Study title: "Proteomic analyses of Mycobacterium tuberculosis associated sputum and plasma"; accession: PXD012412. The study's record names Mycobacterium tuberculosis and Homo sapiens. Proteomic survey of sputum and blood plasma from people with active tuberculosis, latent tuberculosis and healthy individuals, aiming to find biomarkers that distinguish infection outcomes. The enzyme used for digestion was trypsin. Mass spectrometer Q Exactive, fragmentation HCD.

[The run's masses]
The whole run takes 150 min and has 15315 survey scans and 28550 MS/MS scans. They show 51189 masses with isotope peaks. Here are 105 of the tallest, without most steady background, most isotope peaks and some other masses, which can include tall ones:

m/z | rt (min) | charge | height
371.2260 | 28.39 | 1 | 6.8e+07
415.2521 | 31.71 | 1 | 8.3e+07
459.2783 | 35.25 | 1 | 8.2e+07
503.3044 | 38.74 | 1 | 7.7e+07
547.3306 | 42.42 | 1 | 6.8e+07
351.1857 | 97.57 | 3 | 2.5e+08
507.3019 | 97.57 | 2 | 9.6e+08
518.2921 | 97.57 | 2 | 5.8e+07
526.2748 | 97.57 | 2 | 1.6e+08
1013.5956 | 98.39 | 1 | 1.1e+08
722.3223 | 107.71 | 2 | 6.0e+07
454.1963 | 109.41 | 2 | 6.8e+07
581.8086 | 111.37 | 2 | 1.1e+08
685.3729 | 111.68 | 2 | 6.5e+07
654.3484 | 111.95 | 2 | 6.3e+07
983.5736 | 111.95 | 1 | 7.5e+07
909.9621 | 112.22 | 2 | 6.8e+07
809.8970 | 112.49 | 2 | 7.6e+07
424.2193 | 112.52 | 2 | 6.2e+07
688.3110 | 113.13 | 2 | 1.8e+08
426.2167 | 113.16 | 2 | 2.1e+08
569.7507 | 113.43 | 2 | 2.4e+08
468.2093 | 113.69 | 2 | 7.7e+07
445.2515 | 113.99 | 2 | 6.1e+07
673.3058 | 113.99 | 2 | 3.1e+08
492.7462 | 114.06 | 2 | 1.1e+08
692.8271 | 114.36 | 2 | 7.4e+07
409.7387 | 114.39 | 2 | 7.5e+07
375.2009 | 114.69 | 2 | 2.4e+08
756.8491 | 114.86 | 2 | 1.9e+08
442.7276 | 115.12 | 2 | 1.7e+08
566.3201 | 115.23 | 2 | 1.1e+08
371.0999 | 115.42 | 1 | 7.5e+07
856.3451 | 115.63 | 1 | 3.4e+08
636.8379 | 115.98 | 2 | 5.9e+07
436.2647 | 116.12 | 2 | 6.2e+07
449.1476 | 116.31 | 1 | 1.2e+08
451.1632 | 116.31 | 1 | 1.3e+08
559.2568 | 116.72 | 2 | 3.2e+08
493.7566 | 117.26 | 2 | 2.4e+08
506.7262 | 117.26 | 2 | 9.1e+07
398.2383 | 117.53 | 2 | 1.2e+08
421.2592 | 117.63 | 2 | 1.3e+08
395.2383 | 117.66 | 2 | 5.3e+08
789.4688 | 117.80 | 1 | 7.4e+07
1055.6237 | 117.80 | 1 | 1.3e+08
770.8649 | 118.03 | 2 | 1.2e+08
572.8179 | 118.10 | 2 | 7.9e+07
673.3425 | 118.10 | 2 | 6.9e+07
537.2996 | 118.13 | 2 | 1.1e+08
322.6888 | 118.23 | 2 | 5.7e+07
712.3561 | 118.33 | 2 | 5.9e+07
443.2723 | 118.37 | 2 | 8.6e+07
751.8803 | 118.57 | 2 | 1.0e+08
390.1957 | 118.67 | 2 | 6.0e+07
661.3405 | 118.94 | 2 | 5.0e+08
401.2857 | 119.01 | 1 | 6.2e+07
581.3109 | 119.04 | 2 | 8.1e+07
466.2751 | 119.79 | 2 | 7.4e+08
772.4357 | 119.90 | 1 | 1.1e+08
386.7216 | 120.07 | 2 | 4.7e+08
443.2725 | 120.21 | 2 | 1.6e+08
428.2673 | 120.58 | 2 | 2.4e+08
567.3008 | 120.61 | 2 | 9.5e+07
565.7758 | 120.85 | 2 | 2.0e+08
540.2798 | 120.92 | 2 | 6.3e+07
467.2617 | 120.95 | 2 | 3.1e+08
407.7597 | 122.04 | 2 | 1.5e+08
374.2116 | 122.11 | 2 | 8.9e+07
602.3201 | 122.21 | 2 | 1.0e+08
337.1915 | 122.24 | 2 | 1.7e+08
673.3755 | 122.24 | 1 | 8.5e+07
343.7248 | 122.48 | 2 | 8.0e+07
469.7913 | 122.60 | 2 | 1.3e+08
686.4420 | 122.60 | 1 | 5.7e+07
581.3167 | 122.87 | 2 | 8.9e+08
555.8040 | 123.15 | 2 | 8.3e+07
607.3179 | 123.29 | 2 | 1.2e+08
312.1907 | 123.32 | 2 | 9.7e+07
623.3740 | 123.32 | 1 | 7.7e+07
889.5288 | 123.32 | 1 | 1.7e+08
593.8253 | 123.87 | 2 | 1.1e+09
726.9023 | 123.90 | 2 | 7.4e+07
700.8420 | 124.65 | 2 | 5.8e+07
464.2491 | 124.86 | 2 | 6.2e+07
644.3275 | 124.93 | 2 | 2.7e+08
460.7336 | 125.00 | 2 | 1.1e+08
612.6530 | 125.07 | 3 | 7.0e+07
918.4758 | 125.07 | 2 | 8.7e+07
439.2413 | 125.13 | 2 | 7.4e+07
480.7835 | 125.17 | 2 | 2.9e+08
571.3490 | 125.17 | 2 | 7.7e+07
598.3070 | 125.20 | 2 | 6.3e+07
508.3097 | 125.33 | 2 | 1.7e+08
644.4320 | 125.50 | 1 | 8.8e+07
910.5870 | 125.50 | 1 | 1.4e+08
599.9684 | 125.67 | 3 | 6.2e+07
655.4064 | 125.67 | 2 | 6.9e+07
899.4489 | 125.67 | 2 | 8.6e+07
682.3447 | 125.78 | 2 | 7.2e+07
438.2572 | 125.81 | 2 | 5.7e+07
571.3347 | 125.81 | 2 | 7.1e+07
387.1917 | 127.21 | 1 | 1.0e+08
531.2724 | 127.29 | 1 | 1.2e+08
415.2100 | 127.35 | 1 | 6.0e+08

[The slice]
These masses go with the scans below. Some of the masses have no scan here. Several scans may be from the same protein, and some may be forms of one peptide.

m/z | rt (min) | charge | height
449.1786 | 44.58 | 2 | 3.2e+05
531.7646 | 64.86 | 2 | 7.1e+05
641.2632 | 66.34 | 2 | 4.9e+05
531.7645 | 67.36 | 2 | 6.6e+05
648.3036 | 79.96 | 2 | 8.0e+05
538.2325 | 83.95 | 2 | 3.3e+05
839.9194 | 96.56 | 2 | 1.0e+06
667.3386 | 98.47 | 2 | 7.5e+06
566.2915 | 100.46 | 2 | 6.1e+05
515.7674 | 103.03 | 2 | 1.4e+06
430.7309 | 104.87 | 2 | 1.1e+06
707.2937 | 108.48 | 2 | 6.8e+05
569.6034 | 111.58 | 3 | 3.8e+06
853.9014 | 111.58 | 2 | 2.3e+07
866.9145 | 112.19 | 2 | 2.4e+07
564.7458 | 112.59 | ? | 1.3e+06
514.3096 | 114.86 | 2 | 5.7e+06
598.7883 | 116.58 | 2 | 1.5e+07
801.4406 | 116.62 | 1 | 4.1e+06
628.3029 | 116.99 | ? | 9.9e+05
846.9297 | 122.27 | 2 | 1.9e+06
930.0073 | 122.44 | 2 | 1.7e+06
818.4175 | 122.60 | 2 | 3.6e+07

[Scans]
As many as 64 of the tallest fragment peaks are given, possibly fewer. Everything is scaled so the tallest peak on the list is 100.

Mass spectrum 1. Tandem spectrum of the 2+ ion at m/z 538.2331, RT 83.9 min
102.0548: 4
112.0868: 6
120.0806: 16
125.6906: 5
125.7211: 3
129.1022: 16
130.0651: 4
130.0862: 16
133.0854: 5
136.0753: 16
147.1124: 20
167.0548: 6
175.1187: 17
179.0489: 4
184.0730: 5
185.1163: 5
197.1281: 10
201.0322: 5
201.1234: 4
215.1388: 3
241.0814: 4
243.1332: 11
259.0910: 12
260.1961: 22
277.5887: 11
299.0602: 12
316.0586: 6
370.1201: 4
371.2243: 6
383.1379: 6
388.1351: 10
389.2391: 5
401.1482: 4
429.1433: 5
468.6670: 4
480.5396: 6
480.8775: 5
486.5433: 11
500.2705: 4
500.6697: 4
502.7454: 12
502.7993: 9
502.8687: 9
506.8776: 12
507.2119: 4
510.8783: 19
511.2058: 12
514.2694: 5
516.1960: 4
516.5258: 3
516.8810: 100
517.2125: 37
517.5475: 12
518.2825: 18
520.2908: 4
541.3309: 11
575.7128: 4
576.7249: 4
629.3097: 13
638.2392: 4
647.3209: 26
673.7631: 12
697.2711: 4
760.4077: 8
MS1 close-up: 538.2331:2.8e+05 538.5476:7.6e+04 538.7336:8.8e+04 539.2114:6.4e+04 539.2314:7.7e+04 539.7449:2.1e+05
Labelled peaks: {"y1": 147.1124, "y2": 260.1961, "y3": 389.2391, "y4": 518.2825, "y5": 647.3209, "y6": 760.4077, "b2": 201.0322, "b3": 316.0586, "b4": 429.1433, "y1-H2O": 129.1022, "y1-NH3": 130.0862, "y3-H2O": 371.2243, "y4-H2O": 500.2705, "y5-H2O": 629.3097, "a4": 401.1482, "internal-EEE": 388.1351, "E immonium": 102.0548}
Best hit: C[Pyro-carbamidomethyl]GDLEEELK (prob. 75%); alternatively something else (prob. 25%)

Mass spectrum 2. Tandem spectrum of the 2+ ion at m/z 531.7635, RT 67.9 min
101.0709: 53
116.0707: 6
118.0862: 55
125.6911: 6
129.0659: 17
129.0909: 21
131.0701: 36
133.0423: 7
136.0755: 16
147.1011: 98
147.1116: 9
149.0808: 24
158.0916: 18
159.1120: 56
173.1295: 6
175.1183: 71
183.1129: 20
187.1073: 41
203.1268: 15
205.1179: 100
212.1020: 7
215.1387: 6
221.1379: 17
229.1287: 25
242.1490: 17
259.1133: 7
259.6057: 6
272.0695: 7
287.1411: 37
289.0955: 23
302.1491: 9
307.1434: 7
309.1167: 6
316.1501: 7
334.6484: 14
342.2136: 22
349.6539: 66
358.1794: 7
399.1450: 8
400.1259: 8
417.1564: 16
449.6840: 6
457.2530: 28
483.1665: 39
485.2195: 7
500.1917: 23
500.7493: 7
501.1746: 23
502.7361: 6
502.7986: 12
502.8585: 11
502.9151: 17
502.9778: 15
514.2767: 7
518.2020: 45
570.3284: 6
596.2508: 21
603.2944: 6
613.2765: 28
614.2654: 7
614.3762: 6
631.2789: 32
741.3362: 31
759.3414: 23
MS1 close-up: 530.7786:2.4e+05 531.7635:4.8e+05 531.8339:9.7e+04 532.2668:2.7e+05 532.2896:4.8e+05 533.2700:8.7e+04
Labelled peaks: {"y1": 118.0862, "y2": 205.1179, "b2": 289.0955, "b3": 417.1564, "b4": 518.2020, "b5": 631.2789, "b6": 759.3414, "y2-H2O": 187.1073, "b2-NH3": 272.0695, "b3-H2O": 399.1450, "b3-NH3": 400.1259, "b4-H2O": 500.1917, "b4-NH3": 501.1746, "b5-H2O": 613.2765, "b5-NH3": 614.2654, "b6-H2O": 741.3362, "a1": 101.0709, "a5": 603.2944, "C(cam) immonium": 133.0423}
Best hit: QC[Carbamidomethyl]QTLQVSV (prob. 99%)

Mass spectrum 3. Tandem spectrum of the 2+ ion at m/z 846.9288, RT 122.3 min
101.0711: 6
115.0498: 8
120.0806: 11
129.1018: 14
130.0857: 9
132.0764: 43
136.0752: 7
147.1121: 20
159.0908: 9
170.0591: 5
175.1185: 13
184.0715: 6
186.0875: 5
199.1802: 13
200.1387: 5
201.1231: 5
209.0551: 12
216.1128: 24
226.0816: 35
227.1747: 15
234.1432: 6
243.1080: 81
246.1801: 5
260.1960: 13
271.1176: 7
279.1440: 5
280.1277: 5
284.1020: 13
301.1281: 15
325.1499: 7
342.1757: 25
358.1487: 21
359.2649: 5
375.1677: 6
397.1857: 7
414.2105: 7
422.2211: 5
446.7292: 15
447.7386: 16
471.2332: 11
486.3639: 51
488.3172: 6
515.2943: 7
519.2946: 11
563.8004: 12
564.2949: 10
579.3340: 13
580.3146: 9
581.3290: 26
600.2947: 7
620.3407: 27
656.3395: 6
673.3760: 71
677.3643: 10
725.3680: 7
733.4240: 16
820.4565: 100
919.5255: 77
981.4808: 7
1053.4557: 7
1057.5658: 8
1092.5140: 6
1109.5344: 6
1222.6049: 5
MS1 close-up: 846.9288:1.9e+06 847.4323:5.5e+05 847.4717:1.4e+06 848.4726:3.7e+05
Labelled peaks: -
Best hit: none found

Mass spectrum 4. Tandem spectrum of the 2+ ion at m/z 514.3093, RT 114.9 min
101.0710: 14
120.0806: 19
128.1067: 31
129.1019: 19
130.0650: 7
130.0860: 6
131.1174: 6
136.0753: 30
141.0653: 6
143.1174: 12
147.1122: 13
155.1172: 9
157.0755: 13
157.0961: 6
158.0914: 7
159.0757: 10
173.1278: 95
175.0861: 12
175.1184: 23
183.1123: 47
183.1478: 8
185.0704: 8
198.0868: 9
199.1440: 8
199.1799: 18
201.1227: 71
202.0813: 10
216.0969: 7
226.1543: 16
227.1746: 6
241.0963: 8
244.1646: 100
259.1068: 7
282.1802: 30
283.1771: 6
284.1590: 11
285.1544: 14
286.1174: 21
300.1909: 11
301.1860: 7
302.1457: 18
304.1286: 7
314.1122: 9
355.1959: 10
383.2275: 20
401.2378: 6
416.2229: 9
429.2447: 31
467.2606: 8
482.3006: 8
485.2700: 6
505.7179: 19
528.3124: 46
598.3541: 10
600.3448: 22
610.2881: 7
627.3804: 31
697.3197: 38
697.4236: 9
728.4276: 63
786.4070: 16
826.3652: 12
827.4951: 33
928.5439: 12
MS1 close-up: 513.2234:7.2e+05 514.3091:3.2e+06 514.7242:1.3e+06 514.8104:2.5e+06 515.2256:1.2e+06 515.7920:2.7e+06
Labelled peaks: {"y1": 147.1122, "y2": 244.1646, "y5": 528.3124, "y6": 627.3804, "y7": 728.4276, "y8": 827.4951, "b2": 201.1227, "b3": 300.1909, "b4": 401.2378, "y1-H2O": 129.1019, "y1-NH3": 130.0860, "y2-H2O": 226.1543, "b2-H2O": 183.1123, "b3-H2O": 282.1802, "b4-H2O": 383.2275, "b5-H2O": 482.3006, "a2": 173.1278, "internal-VG": 157.0961, "internal-GNI": 285.1544}
Best hit: ISVTVGNIPK (prob. 99%)

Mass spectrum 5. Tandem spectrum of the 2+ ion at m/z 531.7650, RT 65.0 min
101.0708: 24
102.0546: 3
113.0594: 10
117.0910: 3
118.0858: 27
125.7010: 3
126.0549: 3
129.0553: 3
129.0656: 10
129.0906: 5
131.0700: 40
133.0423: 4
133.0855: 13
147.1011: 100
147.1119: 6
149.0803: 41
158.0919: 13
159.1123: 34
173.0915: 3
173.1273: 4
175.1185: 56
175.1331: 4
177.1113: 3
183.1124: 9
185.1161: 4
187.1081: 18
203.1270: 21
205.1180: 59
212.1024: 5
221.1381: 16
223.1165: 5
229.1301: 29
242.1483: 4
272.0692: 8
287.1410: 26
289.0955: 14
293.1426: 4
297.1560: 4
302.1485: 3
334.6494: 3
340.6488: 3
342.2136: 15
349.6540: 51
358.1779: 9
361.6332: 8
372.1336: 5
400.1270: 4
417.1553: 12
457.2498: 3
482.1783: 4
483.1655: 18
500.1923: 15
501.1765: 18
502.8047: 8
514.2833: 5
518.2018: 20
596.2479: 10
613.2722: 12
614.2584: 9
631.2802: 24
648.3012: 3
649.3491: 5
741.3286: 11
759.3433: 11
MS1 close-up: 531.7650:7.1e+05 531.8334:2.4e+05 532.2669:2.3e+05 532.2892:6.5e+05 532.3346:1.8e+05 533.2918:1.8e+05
Same precursor as scan 2, but 3 min earlier. Shared peaks include scan 2's b2, b3, b4, b5, b6, y1 and y2.
Labelled peaks: {"y1": 118.0858, "y2": 205.1180, "b2": 289.0955, "b3": 417.1553, "b4": 518.2018, "b5": 631.2802, "b6": 759.3433, "y2-H2O": 187.1081, "b2-NH3": 272.0692, "b3-NH3": 400.1270, "b4-H2O": 500.1923, "b4-NH3": 501.1765, "b5-H2O": 613.2722, "b5-NH3": 614.2584, "b6-H2O": 741.3286, "a1": 101.0708, "C(cam) immonium": 133.0423}
Best hit: QC[Carbamidomethyl]QTLQVSV (prob. 99%)

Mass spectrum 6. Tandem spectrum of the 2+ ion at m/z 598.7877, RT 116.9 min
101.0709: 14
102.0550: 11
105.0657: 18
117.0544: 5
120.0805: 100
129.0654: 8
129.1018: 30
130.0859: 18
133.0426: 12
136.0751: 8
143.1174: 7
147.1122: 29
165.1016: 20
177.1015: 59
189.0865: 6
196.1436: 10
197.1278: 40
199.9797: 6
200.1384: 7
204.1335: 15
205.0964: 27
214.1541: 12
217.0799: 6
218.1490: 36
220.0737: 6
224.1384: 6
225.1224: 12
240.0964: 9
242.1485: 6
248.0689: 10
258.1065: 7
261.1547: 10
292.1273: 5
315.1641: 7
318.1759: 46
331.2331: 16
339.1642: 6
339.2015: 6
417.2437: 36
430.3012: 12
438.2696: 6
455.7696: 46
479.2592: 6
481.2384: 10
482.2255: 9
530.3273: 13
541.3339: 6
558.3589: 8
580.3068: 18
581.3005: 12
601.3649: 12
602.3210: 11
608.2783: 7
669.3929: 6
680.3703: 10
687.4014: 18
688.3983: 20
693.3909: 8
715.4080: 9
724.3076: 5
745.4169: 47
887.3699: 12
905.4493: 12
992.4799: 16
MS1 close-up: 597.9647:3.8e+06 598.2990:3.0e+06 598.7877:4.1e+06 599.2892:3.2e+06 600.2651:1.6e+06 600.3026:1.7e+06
Labelled peaks: {"y1": 147.1122, "y2": 204.1335, "y3": 261.1547, "y4": 318.1759, "y5": 417.2437, "y6": 530.3273, "y7": 601.3649, "y8": 688.3983, "y9": 745.4169, "y10": 905.4493, "y11": 992.4799, "b2": 205.0964, "b3": 292.1273, "y1-H2O": 129.1018, "y1-NH3": 130.0859, "a2": 177.1015, "internal-SC[Carbamidomethyl]-CO": 220.0737, "internal-SC[Carbamidomethyl]": 248.0689, "F immonium": 120.0805, "C(cam) immonium": 133.0426}
Best hit: GFSC[Carbamidomethyl]GSAIVGGGK (prob. 99%)

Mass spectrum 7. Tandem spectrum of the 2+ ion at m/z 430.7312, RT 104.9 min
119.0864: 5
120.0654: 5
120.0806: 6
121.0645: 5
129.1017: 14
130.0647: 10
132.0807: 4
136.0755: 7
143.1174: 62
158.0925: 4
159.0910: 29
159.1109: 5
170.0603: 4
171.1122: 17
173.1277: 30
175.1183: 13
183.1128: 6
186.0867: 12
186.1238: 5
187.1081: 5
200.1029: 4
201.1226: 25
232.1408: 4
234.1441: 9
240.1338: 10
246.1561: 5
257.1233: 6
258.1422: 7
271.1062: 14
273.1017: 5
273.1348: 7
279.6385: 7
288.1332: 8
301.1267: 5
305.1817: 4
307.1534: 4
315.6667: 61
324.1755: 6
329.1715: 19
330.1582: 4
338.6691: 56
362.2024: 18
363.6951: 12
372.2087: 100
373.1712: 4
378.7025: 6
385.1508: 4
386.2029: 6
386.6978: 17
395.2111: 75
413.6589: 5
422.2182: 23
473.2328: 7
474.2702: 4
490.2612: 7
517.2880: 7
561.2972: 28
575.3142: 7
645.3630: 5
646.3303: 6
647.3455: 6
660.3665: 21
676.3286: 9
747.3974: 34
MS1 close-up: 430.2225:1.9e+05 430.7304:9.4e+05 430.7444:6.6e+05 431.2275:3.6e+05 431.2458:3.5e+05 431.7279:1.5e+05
Labelled peaks: {"y1": 175.1183, "y2": 232.1408, "y6": 646.3303, "b4": 386.2029, "y1-NH3": 158.0925, "prec-NH3²⁺": 422.2182}
Best hit: TLGNDKGR (prob. 55%); alternatively something else (prob. 45%)

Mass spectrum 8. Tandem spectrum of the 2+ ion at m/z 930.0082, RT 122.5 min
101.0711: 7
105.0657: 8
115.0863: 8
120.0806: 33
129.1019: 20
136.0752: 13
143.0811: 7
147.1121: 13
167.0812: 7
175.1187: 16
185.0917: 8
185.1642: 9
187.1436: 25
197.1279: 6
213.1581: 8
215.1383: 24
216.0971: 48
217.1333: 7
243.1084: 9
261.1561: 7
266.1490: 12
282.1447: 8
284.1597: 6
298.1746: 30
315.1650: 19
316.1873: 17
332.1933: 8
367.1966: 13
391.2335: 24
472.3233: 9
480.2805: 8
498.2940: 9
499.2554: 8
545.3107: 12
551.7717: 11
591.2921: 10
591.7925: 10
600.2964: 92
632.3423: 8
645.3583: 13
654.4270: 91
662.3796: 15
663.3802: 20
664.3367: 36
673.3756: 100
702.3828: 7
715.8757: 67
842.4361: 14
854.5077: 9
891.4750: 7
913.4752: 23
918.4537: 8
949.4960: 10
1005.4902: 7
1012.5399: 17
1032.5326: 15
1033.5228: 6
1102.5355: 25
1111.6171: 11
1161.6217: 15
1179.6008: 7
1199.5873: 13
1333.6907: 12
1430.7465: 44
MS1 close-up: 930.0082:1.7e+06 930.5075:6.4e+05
Labelled peaks: {"y1": 175.1187, "y9": 949.4960, "y13": 1333.6907, "y14": 1430.7465, "y14²⁺": 715.8757, "b2": 215.1383, "b3": 316.1873, "b2-H2O": 197.1279, "b3-H2O": 298.1746, "a2": 187.1436, "internal-PPS": 282.1447}
Best hit: TITLPPSTVGSESSLTLR (prob. 85%); alternatively something else (prob. 15%)

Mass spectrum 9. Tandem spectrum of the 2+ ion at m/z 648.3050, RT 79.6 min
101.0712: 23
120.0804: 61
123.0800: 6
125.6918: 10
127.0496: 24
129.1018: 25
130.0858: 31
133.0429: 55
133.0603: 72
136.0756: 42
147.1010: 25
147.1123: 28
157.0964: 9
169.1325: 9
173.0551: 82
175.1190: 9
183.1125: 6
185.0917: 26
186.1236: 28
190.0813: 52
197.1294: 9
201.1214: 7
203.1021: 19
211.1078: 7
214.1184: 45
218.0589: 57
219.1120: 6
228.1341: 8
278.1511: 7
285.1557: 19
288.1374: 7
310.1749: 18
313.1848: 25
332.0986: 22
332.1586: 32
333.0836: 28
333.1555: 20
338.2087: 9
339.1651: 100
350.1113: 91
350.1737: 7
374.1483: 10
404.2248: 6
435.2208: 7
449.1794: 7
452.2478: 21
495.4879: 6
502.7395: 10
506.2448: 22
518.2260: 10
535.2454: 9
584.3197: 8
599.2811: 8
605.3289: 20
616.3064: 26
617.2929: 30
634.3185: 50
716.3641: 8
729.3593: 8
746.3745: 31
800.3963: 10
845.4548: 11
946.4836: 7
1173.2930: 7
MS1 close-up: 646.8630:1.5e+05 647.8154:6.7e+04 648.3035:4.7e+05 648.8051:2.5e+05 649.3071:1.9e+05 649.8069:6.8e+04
Labelled peaks: {"y1": 133.0603, "y2": 190.0813, "y3": 350.1113, "y4": 449.1794, "b2": 203.1021, "b3": 350.1737, "b5": 535.2454, "b6": 634.3185, "y2-NH3": 173.0551, "y3-H2O": 332.0986, "y3-NH3": 333.0836, "b2-H2O": 185.0917, "b3-H2O": 332.1586, "b5-NH3": 518.2260, "b6-H2O": 616.3064, "b6-NH3": 617.2929, "b7-NH3": 716.3641, "internal-NV-CO": 186.1236, "internal-NV": 214.1184, "internal-C[Carbamidomethyl]G": 218.0589, "internal-FA": 219.1120, "internal-ANV": 285.1557, "internal-NVV": 313.1848, "internal-FAN": 333.1555, "internal-NVC[Carbamidomethyl]": 374.1483, "F immonium": 120.0804, "C(cam) immonium": 133.0429}
Best hit: TTFANVVNVC[Carbamidomethyl]GN (prob. 99%)

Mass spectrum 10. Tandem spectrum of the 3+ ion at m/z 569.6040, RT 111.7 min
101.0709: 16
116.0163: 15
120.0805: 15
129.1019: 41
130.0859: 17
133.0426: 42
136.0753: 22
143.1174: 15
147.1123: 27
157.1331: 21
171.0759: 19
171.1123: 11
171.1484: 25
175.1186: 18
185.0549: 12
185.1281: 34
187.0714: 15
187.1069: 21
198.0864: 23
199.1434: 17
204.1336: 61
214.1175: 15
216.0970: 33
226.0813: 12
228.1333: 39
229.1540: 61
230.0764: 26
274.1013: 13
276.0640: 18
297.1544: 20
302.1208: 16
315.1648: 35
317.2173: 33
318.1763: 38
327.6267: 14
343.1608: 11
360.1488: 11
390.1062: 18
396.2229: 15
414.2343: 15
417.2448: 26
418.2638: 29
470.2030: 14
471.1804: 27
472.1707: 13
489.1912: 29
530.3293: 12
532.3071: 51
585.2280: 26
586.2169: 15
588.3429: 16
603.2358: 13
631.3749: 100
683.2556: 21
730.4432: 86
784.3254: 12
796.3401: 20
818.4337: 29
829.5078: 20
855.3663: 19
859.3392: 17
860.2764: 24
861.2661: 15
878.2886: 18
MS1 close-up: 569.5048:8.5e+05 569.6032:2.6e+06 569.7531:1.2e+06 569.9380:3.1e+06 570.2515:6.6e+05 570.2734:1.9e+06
Labelled peaks: {"y1": 147.1123, "y2": 204.1336, "y3": 317.2173, "y4": 418.2638, "y5": 532.3071, "y6": 631.3749, "y7": 730.4432, "y8": 829.5078, "b2": 216.0970, "b4": 360.1488, "b5": 489.1912, "b6": 603.2358, "b8": 878.2886, "y1-H2O": 129.1019, "y1-NH3": 130.0859, "y2-NH3": 187.1069, "b2-H2O": 198.0864, "b5-H2O": 471.1804, "b5-NH3": 472.1707, "b6-H2O": 585.2280, "b8-H2O": 860.2764, "b8-NH3": 861.2661, "a1": 101.0709, "internal-LG-CO": 143.1174, "internal-LG": 171.1123, "internal-VV-CO": 171.1484, "internal-GE": 187.0714, "internal-VV": 199.1434, "internal-VN": 214.1175, "internal-SGE": 274.1013, "internal-C[Carbamidomethyl]D": 276.0640, "internal-VNT-H2O": 297.1544, "internal-VNT": 315.1648, "internal-NC[Carbamidomethyl]D": 390.1062, "internal-VVNT": 414.2343, "C(cam) immonium": 133.0426}
Best hit: QSSGENC[Carbamidomethyl]DVVVNTLGK (prob. 99%)

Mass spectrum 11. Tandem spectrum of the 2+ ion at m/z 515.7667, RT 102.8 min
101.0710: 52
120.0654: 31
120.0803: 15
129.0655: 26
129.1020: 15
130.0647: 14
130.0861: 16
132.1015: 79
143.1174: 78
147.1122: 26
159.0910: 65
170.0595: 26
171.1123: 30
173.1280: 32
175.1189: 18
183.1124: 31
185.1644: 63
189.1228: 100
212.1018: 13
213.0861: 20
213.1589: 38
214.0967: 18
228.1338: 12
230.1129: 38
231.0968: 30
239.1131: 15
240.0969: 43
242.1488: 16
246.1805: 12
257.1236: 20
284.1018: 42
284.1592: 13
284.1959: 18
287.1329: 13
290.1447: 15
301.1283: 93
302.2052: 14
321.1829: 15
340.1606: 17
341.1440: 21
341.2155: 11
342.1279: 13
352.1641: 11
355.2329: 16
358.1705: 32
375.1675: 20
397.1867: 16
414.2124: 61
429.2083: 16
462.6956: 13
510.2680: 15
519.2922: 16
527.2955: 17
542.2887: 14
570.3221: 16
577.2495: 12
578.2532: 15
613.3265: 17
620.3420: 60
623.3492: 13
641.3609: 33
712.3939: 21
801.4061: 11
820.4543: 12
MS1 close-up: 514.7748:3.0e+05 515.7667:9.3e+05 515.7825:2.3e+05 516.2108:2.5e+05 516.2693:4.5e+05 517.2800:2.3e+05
Labelled peaks: {"y1": 120.0654, "b2": 301.1283, "b3": 414.2124, "b4": 527.2955, "y2-H2O": 230.1129, "y2-NH3": 231.0968, "y3-H2O": 358.1705, "y6-H2O": 712.3939, "b2-NH3": 284.1018, "b3-NH3": 397.1867, "b4-NH3": 510.2680, "internal-NLL": 341.2155, "internal-LLQ": 355.2329, "Q immonium": 101.0710, "W immonium": 159.0910}
Best hit: WNLLQQQT (prob. 95%)

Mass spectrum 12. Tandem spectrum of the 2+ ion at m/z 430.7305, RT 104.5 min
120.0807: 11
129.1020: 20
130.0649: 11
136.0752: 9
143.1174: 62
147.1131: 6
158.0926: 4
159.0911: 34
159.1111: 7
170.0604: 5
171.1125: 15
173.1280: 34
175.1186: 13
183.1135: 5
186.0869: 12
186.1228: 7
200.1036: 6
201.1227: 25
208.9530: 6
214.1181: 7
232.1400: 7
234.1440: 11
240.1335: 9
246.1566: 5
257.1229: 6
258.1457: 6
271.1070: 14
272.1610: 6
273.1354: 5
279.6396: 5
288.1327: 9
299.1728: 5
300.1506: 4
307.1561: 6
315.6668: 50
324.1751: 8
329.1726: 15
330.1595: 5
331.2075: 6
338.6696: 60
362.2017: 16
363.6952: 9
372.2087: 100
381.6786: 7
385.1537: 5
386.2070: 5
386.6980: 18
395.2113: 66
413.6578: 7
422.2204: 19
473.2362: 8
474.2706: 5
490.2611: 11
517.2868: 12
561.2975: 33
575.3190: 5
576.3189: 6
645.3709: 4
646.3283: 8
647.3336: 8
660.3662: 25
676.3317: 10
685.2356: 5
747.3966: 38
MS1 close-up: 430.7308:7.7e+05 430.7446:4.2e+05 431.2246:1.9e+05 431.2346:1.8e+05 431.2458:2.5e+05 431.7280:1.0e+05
Labelled peaks: {"y1": 175.1186, "y2": 232.1400, "y6": 646.3283, "b3": 272.1610, "b4": 386.2070, "y1-NH3": 158.0926, "prec-NH3²⁺": 422.2204}
Best hit: TLGNDKGR (prob. 60%); alternatively something else (prob. 40%)

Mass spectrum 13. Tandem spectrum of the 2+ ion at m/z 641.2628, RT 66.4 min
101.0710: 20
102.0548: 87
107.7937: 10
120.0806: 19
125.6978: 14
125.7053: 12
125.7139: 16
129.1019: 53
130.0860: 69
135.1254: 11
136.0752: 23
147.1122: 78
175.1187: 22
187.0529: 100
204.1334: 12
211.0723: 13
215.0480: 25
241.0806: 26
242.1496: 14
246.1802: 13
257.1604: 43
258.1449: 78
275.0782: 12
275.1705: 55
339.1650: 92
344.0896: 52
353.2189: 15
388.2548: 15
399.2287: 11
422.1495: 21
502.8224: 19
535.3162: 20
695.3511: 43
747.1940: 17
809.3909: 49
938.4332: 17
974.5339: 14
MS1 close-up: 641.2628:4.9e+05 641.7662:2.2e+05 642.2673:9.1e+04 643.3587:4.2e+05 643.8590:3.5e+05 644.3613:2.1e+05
Labelled peaks: {"y1": 147.1122, "y2": 275.1705, "y3": 388.2548, "y4": 535.3162, "y5": 695.3511, "y6": 809.3909, "y7": 938.4332, "b2": 215.0480, "b3": 344.0896, "b6": 747.1940, "y1-H2O": 129.1019, "y1-NH3": 130.0860, "y2-H2O": 257.1604, "y2-NH3": 258.1449, "a2": 187.0529, "internal-IQ": 242.1496, "internal-NC[Carbamidomethyl]": 275.0782, "internal-NC[Carbamidomethyl]F": 422.1495, "Q immonium": 101.0710, "E immonium": 102.0548, "F immonium": 120.0806}
Best hit: C[Pyro-carbamidomethyl]AEENC[Carbamidomethyl]FIQK (prob. 75%); alternatively something else (prob. 25%)

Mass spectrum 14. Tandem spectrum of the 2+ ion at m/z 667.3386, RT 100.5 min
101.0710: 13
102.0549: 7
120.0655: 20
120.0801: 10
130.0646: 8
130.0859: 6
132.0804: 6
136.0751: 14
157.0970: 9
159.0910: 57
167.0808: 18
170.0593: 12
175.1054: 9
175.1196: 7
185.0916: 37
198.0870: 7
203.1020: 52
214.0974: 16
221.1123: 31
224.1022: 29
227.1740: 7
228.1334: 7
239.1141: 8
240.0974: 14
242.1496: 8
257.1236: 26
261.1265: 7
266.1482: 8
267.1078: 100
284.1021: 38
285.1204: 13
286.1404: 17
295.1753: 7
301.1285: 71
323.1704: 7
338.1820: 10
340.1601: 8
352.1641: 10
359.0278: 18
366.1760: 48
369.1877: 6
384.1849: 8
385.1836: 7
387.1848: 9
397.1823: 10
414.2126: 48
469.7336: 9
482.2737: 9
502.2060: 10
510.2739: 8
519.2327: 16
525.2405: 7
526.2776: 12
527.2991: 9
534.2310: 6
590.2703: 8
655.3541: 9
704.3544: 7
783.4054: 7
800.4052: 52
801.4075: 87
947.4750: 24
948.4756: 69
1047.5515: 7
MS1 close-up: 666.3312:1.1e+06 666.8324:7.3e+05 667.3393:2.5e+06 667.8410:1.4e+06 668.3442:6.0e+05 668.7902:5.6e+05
Compared with scan 11, the neutral mass is about 303.14 Da heavier. Recurring here: that scan's b2, b3, b4 and y1.
Labelled peaks: {"y1": 120.0655, "y2": 221.1123, "b2": 301.1285, "b3": 414.2126, "b4": 527.2991, "b5": 655.3541, "b6": 783.4054, "y1-H2O": 102.0549, "y2-H2O": 203.1020, "b2-NH3": 284.1021, "b3-NH3": 397.1823, "b4-NH3": 510.2739, "internal-QQQ": 385.1836, "Q immonium": 101.0710, "W immonium": 159.0910}
Best hit: WNLLQQQTTTT (prob. 99%)

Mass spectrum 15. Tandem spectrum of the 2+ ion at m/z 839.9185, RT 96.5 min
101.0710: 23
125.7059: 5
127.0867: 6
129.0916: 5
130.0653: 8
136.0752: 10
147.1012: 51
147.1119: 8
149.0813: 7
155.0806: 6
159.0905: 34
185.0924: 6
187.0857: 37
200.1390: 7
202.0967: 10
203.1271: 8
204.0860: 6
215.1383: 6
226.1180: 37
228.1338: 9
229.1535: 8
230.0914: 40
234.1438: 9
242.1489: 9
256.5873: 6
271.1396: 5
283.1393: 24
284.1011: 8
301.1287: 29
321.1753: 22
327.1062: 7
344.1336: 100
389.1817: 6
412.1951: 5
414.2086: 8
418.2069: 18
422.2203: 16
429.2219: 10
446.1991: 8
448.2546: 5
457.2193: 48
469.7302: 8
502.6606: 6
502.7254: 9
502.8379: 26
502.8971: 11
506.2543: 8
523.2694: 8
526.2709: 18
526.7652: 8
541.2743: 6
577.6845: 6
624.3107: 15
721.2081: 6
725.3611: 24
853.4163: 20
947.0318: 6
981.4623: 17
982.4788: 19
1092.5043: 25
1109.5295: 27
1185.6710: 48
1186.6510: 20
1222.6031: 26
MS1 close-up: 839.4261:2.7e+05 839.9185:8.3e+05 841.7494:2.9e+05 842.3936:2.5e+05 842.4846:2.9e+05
Labelled peaks: {"y1": 147.1119, "y2": 234.1438, "y3": 321.1753, "y4": 422.2203, "y5": 523.2694, "y6": 624.3107, "y7": 725.3611, "y8": 853.4163, "y9": 981.4623, "y10": 1109.5295, "y11": 1222.6031, "b1": 230.0914, "b2": 344.1336, "b3": 457.2193, "y8-H2O²⁺": 418.2069, "y10-NH3": 1092.5043, "b2-NH3": 327.1062, "a1": 202.0967, "a3": 429.2219, "internal-NL-CO": 200.1390, "internal-NL": 228.1338, "internal-LQ": 242.1489, "Q immonium": 101.0710, "W immonium": 159.0905}
Best hit: [Carbamyl]-WNLLQQQTTTTSSK (prob. 90%)

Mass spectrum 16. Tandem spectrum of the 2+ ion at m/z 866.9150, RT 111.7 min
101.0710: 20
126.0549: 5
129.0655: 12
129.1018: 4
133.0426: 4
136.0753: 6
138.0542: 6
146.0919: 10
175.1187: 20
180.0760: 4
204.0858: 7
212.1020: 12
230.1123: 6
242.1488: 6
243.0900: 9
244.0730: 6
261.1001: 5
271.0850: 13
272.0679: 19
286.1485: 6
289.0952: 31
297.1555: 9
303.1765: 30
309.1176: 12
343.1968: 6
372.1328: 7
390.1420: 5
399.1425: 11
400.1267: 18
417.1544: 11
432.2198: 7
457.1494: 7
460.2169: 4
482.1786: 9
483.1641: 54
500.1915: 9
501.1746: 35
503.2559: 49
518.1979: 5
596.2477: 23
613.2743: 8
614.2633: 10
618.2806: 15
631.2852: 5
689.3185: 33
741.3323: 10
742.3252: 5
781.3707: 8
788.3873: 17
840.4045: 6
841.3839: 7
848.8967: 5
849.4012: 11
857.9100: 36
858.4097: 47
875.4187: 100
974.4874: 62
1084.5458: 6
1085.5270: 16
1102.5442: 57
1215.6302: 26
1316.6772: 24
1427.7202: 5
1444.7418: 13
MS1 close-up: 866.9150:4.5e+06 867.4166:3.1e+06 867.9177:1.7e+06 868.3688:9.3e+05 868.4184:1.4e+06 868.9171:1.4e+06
Against scan 5, this peptide measures about 670.30 Da heavier. Recurring here: that scan's b2, b3, b4 and b5. Moved by the same mass: scan 5's y1 to 788.3873 (y7 here), y2 to 875.4187 (y8 here).
Labelled peaks: {"y1": 175.1187, "y2": 303.1765, "y3": 432.2198, "y4": 503.2559, "y5": 618.2806, "y6": 689.3185, "y7": 788.3873, "y8": 875.4187, "y9": 974.4874, "y10": 1102.5442, "y11": 1215.6302, "y12": 1316.6772, "y13": 1444.7418, "b2": 289.0952, "b3": 417.1544, "b4": 518.1979, "b5": 631.2852, "b7": 858.4097, "y2-NH3": 286.1485, "y10-NH3": 1085.5270, "y13-NH3": 1427.7202, "b2-H2O": 271.0850, "b2-NH3": 272.0679, "b3-H2O": 399.1425, "b3-NH3": 400.1267, "b4-H2O": 500.1915, "b4-NH3": 501.1746, "b5-H2O": 613.2743, "b5-NH3": 614.2633, "b6-H2O": 741.3323, "b7-H2O": 840.4045, "b7-NH3": 841.3839, "a1": 101.0710, "a2": 261.1001, "prec-H2O²⁺": 857.9100, "internal-QT-H2O": 212.1020, "internal-QT": 230.1123, "internal-LQ": 242.1488, "internal-QTL": 343.1968, "internal-C[Carbamidomethyl]QT-H2O": 372.1328, "internal-C[Carbamidomethyl]QT": 390.1420, "C(cam) immonium": 133.0426}
Best hit: QC[Carbamidomethyl]QTLQVSVADAEQR (prob. 99%)

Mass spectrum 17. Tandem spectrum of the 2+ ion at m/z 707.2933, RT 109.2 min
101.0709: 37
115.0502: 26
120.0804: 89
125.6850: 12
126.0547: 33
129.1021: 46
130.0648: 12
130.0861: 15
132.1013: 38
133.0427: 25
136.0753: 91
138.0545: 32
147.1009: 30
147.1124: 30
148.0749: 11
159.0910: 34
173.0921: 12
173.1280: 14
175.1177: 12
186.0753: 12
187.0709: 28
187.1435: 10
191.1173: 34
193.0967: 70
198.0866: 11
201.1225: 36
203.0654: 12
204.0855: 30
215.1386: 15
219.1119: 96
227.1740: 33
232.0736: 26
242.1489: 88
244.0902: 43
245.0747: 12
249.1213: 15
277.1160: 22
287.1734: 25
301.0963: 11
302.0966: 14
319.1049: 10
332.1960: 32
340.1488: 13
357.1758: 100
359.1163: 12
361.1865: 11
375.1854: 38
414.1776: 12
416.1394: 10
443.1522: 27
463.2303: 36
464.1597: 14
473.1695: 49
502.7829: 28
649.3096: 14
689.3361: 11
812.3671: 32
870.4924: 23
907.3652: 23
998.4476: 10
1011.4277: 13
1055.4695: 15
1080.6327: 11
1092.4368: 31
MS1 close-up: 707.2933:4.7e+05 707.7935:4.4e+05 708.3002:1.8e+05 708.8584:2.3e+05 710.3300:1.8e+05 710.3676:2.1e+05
Labelled peaks: {"y1": 147.1124, "y4": 463.2303, "y5": 649.3096, "y6": 812.3671, "y7": 998.4476, "y8": 1055.4695, "b1": 115.0502, "b3": 359.1163, "b4": 416.1394, "y1-H2O": 129.1021, "y1-NH3": 130.0861, "C(cam) immonium": 133.0427, "Y immonium": 136.0753, "W immonium": 159.0910}
Best hit: [Carbamyl]-ADEGWYWC[Carbamidomethyl]GVK (prob. 50%); alternatively something else (prob. 50%)

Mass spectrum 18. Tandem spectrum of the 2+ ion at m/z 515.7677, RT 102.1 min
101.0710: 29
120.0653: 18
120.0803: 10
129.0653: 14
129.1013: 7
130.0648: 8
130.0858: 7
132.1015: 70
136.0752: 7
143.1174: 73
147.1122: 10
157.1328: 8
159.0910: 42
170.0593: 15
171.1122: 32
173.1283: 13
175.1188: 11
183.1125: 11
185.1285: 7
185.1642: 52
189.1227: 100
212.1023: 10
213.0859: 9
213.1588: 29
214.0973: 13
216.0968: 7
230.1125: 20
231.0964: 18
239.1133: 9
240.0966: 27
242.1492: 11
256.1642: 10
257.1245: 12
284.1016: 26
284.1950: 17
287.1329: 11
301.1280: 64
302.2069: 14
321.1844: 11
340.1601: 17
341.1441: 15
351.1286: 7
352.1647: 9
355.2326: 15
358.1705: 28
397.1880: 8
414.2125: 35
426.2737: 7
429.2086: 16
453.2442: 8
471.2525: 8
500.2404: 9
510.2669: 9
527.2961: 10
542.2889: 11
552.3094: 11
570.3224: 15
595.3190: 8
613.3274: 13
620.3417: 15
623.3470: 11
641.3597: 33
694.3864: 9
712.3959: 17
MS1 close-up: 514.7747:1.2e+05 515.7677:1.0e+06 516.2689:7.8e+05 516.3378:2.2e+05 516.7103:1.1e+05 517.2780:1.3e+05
Same precursor as scan 11. Recurring here: that scan's b2, b3, b4 and y1.
Labelled peaks: {"y1": 120.0653, "b2": 301.1280, "b3": 414.2125, "b4": 527.2961, "y2-H2O": 230.1125, "y2-NH3": 231.0964, "y3-H2O": 358.1705, "y6-H2O": 712.3959, "b2-NH3": 284.1016, "b3-NH3": 397.1880, "b4-NH3": 510.2669, "internal-LLQ": 355.2326, "Q immonium": 101.0710, "W immonium": 159.0910}
Best hit: WNLLQQQT (prob. 95%)

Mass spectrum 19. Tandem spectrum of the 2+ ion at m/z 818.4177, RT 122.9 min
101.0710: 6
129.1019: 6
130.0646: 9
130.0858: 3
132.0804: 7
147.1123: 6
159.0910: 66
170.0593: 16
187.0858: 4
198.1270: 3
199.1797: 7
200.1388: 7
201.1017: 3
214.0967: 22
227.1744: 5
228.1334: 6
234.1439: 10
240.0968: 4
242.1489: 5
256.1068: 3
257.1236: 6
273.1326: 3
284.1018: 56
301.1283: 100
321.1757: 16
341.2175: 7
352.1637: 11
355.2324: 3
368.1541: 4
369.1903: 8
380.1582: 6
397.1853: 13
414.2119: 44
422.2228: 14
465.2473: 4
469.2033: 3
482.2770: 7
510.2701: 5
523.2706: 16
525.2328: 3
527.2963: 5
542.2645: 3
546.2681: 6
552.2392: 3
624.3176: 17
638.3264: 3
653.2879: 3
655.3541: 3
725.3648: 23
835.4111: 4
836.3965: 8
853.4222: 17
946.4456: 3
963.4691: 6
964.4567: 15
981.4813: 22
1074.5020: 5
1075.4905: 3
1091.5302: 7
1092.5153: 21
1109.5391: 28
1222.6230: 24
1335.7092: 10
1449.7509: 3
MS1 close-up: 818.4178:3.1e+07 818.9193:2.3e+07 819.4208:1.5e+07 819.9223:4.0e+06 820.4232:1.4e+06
Against scan 15, the neutral mass is about 43.00 Da lighter. Recurring here: that scan's y4, y5, y6, y7, y8, y9, y10 and y11. Moved by the same mass: scan 15's b2 to 301.1283, b3 to 414.2119.
Labelled peaks: {"y1": 147.1123, "y2": 234.1439, "y3": 321.1757, "y4": 422.2228, "y5": 523.2706, "y6": 624.3176, "y7": 725.3648, "y8": 853.4222, "y9": 981.4813, "y10": 1109.5391, "y11": 1222.6230, "y12": 1335.7092, "y13": 1449.7509, "b2": 301.1283, "b3": 414.2119, "b4": 527.2963, "b5": 655.3541, "y1-H2O": 129.1019, "y1-NH3": 130.0858, "y8-H2O": 835.4111, "y8-NH3": 836.3965, "y9-H2O": 963.4691, "y9-NH3": 964.4567, "y10-H2O": 1091.5302, "y10-NH3": 1092.5153, "y10-H2O²⁺": 546.2681, "b2-NH3": 284.1018, "b3-NH3": 397.1853, "b4-NH3": 510.2701, "b5-NH3": 638.3264, "a2": 273.1326, "internal-LL-CO": 199.1797, "internal-NL-CO": 200.1388, "internal-LL": 227.1744, "internal-NL": 228.1334, "internal-LQ": 242.1489, "internal-QQ": 257.1236, "internal-NLL": 341.2175, "internal-LLQ": 355.2324, "Q immonium": 101.0710, "W immonium": 159.0910}
Best hit: WNLLQQQTTTTSSK (prob. 99%)

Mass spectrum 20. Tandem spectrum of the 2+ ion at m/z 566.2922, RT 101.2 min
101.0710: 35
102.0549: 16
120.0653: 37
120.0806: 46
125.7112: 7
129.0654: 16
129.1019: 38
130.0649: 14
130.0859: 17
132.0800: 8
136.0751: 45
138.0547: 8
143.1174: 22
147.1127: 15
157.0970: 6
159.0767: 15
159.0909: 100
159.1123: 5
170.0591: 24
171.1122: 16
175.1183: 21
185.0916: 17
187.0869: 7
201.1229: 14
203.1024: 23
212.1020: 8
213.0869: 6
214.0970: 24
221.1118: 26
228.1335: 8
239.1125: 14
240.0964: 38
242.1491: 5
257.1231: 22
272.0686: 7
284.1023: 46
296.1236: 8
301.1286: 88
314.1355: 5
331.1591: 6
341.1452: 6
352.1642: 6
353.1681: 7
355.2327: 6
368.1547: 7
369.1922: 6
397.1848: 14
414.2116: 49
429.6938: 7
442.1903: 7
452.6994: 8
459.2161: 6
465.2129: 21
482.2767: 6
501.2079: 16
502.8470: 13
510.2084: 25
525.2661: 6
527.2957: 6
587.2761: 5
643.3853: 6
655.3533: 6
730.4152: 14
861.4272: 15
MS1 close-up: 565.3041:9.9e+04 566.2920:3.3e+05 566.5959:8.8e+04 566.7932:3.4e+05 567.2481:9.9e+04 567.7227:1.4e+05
Against scan 18, the neutral mass is about 101.05 Da heavier. Shared peaks include scan 18's b2, b3, b4 and y1.
Labelled peaks: {"y1": 120.0653, "y2": 221.1118, "b2": 301.1286, "b3": 414.2116, "b4": 527.2957, "b5": 655.3533, "y1-H2O": 102.0549, "y2-H2O": 203.1024, "y3-H2O": 331.1591, "y4-H2O": 459.2161, "y5-H2O": 587.2761, "b2-NH3": 284.1023, "b3-NH3": 397.1848, "internal-LLQ": 355.2327, "Q immonium": 101.0710, "W immonium": 159.0909}
Best hit: WNLLQQQTT (prob. 99%)

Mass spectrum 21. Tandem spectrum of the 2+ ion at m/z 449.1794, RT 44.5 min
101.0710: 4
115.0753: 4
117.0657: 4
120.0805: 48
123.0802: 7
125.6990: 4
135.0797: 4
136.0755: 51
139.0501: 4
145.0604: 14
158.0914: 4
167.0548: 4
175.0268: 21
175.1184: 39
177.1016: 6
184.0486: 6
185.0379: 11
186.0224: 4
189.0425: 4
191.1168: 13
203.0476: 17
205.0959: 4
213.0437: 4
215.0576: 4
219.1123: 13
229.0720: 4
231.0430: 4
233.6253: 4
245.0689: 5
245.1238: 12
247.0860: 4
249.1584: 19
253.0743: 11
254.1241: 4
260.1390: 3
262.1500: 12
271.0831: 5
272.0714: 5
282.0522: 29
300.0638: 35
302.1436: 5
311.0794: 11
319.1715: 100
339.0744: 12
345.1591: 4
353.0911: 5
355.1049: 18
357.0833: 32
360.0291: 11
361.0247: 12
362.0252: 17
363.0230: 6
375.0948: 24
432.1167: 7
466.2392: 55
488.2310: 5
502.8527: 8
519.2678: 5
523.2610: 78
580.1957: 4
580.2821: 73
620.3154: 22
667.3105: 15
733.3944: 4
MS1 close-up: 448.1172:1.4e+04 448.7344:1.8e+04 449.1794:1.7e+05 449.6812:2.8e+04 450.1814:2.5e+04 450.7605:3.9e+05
Labelled peaks: {"y1": 175.1184, "y2": 262.1500, "y3": 319.1715, "y4": 466.2392, "y4²⁺": 233.6253, "y5": 523.2610, "y6": 580.2821, "y7": 667.3105, "b2": 231.0430, "b4": 375.0948, "b5": 432.1167, "y1-NH3": 158.0914, "y2-NH3": 245.1238, "y3-NH3": 302.1436, "b3-H2O": 300.0638, "b4-H2O": 357.0833, "a2": 203.0476, "internal-SG-CO": 117.0657, "internal-SG": 145.0604, "internal-GF-CO": 177.1016, "internal-GF": 205.0959, "F immonium": 120.0805}
Best hit: C[Pyro-carbamidomethyl]SSGGFGSR (prob. 75%); alternatively something else (prob. 25%)

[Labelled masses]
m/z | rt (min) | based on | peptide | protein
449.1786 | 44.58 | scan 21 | C[Pyro-carbamidomethyl]SSGGFGSR (uncertain) | KRT4 (or a close relative), a contaminant, if the peptide is right
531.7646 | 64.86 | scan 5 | QC[Carbamidomethyl]QTLQVSV | KRT4 (or a close relative), a contaminant
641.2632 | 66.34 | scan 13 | C[Pyro-carbamidomethyl]AEENC[Carbamidomethyl]FIQK (uncertain) | C3, if the peptide is right
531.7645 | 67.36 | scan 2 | QC[Carbamidomethyl]QTLQVSV | KRT4 (or a close relative), a contaminant
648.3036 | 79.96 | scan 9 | TTFANVVNVC[Carbamidomethyl]GN | RNASE3 (or a close relative)
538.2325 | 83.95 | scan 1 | C[Pyro-carbamidomethyl]GDLEEELK (uncertain) | TPM2 (or a close relative), if the peptide is right
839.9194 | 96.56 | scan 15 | [Carbamyl]-WNLLQQQTTTTSSK | KRT4 (or a close relative), a contaminant
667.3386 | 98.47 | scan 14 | WNLLQQQTTTT | KRT4 (or a close relative), a contaminant
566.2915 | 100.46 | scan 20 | WNLLQQQTT | KRT4 (or a close relative), a contaminant
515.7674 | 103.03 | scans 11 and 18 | WNLLQQQT | KRT4 (or a close relative), a contaminant
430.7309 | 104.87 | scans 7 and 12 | TLGNDKGR (uncertain) | KRT4 (or a close relative), a contaminant, if the peptide is right
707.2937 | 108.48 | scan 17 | [Carbamyl]-ADEGWYWC[Carbamidomethyl]GVK (only a guess) | PIGR, if the peptide is right
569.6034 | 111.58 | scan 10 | QSSGENC[Carbamidomethyl]DVVVNTLGK | PIGR
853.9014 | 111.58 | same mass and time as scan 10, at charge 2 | QSSGENC[Carbamidomethyl]DVVVNTLGK | PIGR
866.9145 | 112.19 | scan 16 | QC[Carbamidomethyl]QTLQVSVADAEQR | KRT4 (or a close relative), a contaminant
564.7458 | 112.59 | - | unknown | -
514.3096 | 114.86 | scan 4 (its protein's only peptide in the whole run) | ISVTVGNIPK | SPRTN (rests on one peptide)
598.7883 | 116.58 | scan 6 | GFSC[Carbamidomethyl]GSAIVGGGK | KRT4 (or a close relative), a contaminant
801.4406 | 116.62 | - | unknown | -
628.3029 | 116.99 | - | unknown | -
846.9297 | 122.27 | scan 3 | unknown | -
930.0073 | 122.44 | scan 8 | TITLPPSTVGSESSLTLR | DMBT1
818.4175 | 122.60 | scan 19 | WNLLQQQTTTTSSK | KRT4 (or a close relative), a contaminant

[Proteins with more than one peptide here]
- Scans 2, 5, 6, 11, 14, 15, 16, 18, 19 and 20: 7 peptides of Keratin, type II cytoskeletal 4 (KRT4, P19013), a common contaminant. These scans cover residues 14-26, 169-182 and 375-389 of its 520 residues. Scans 7, 12 and 21 may belong here too.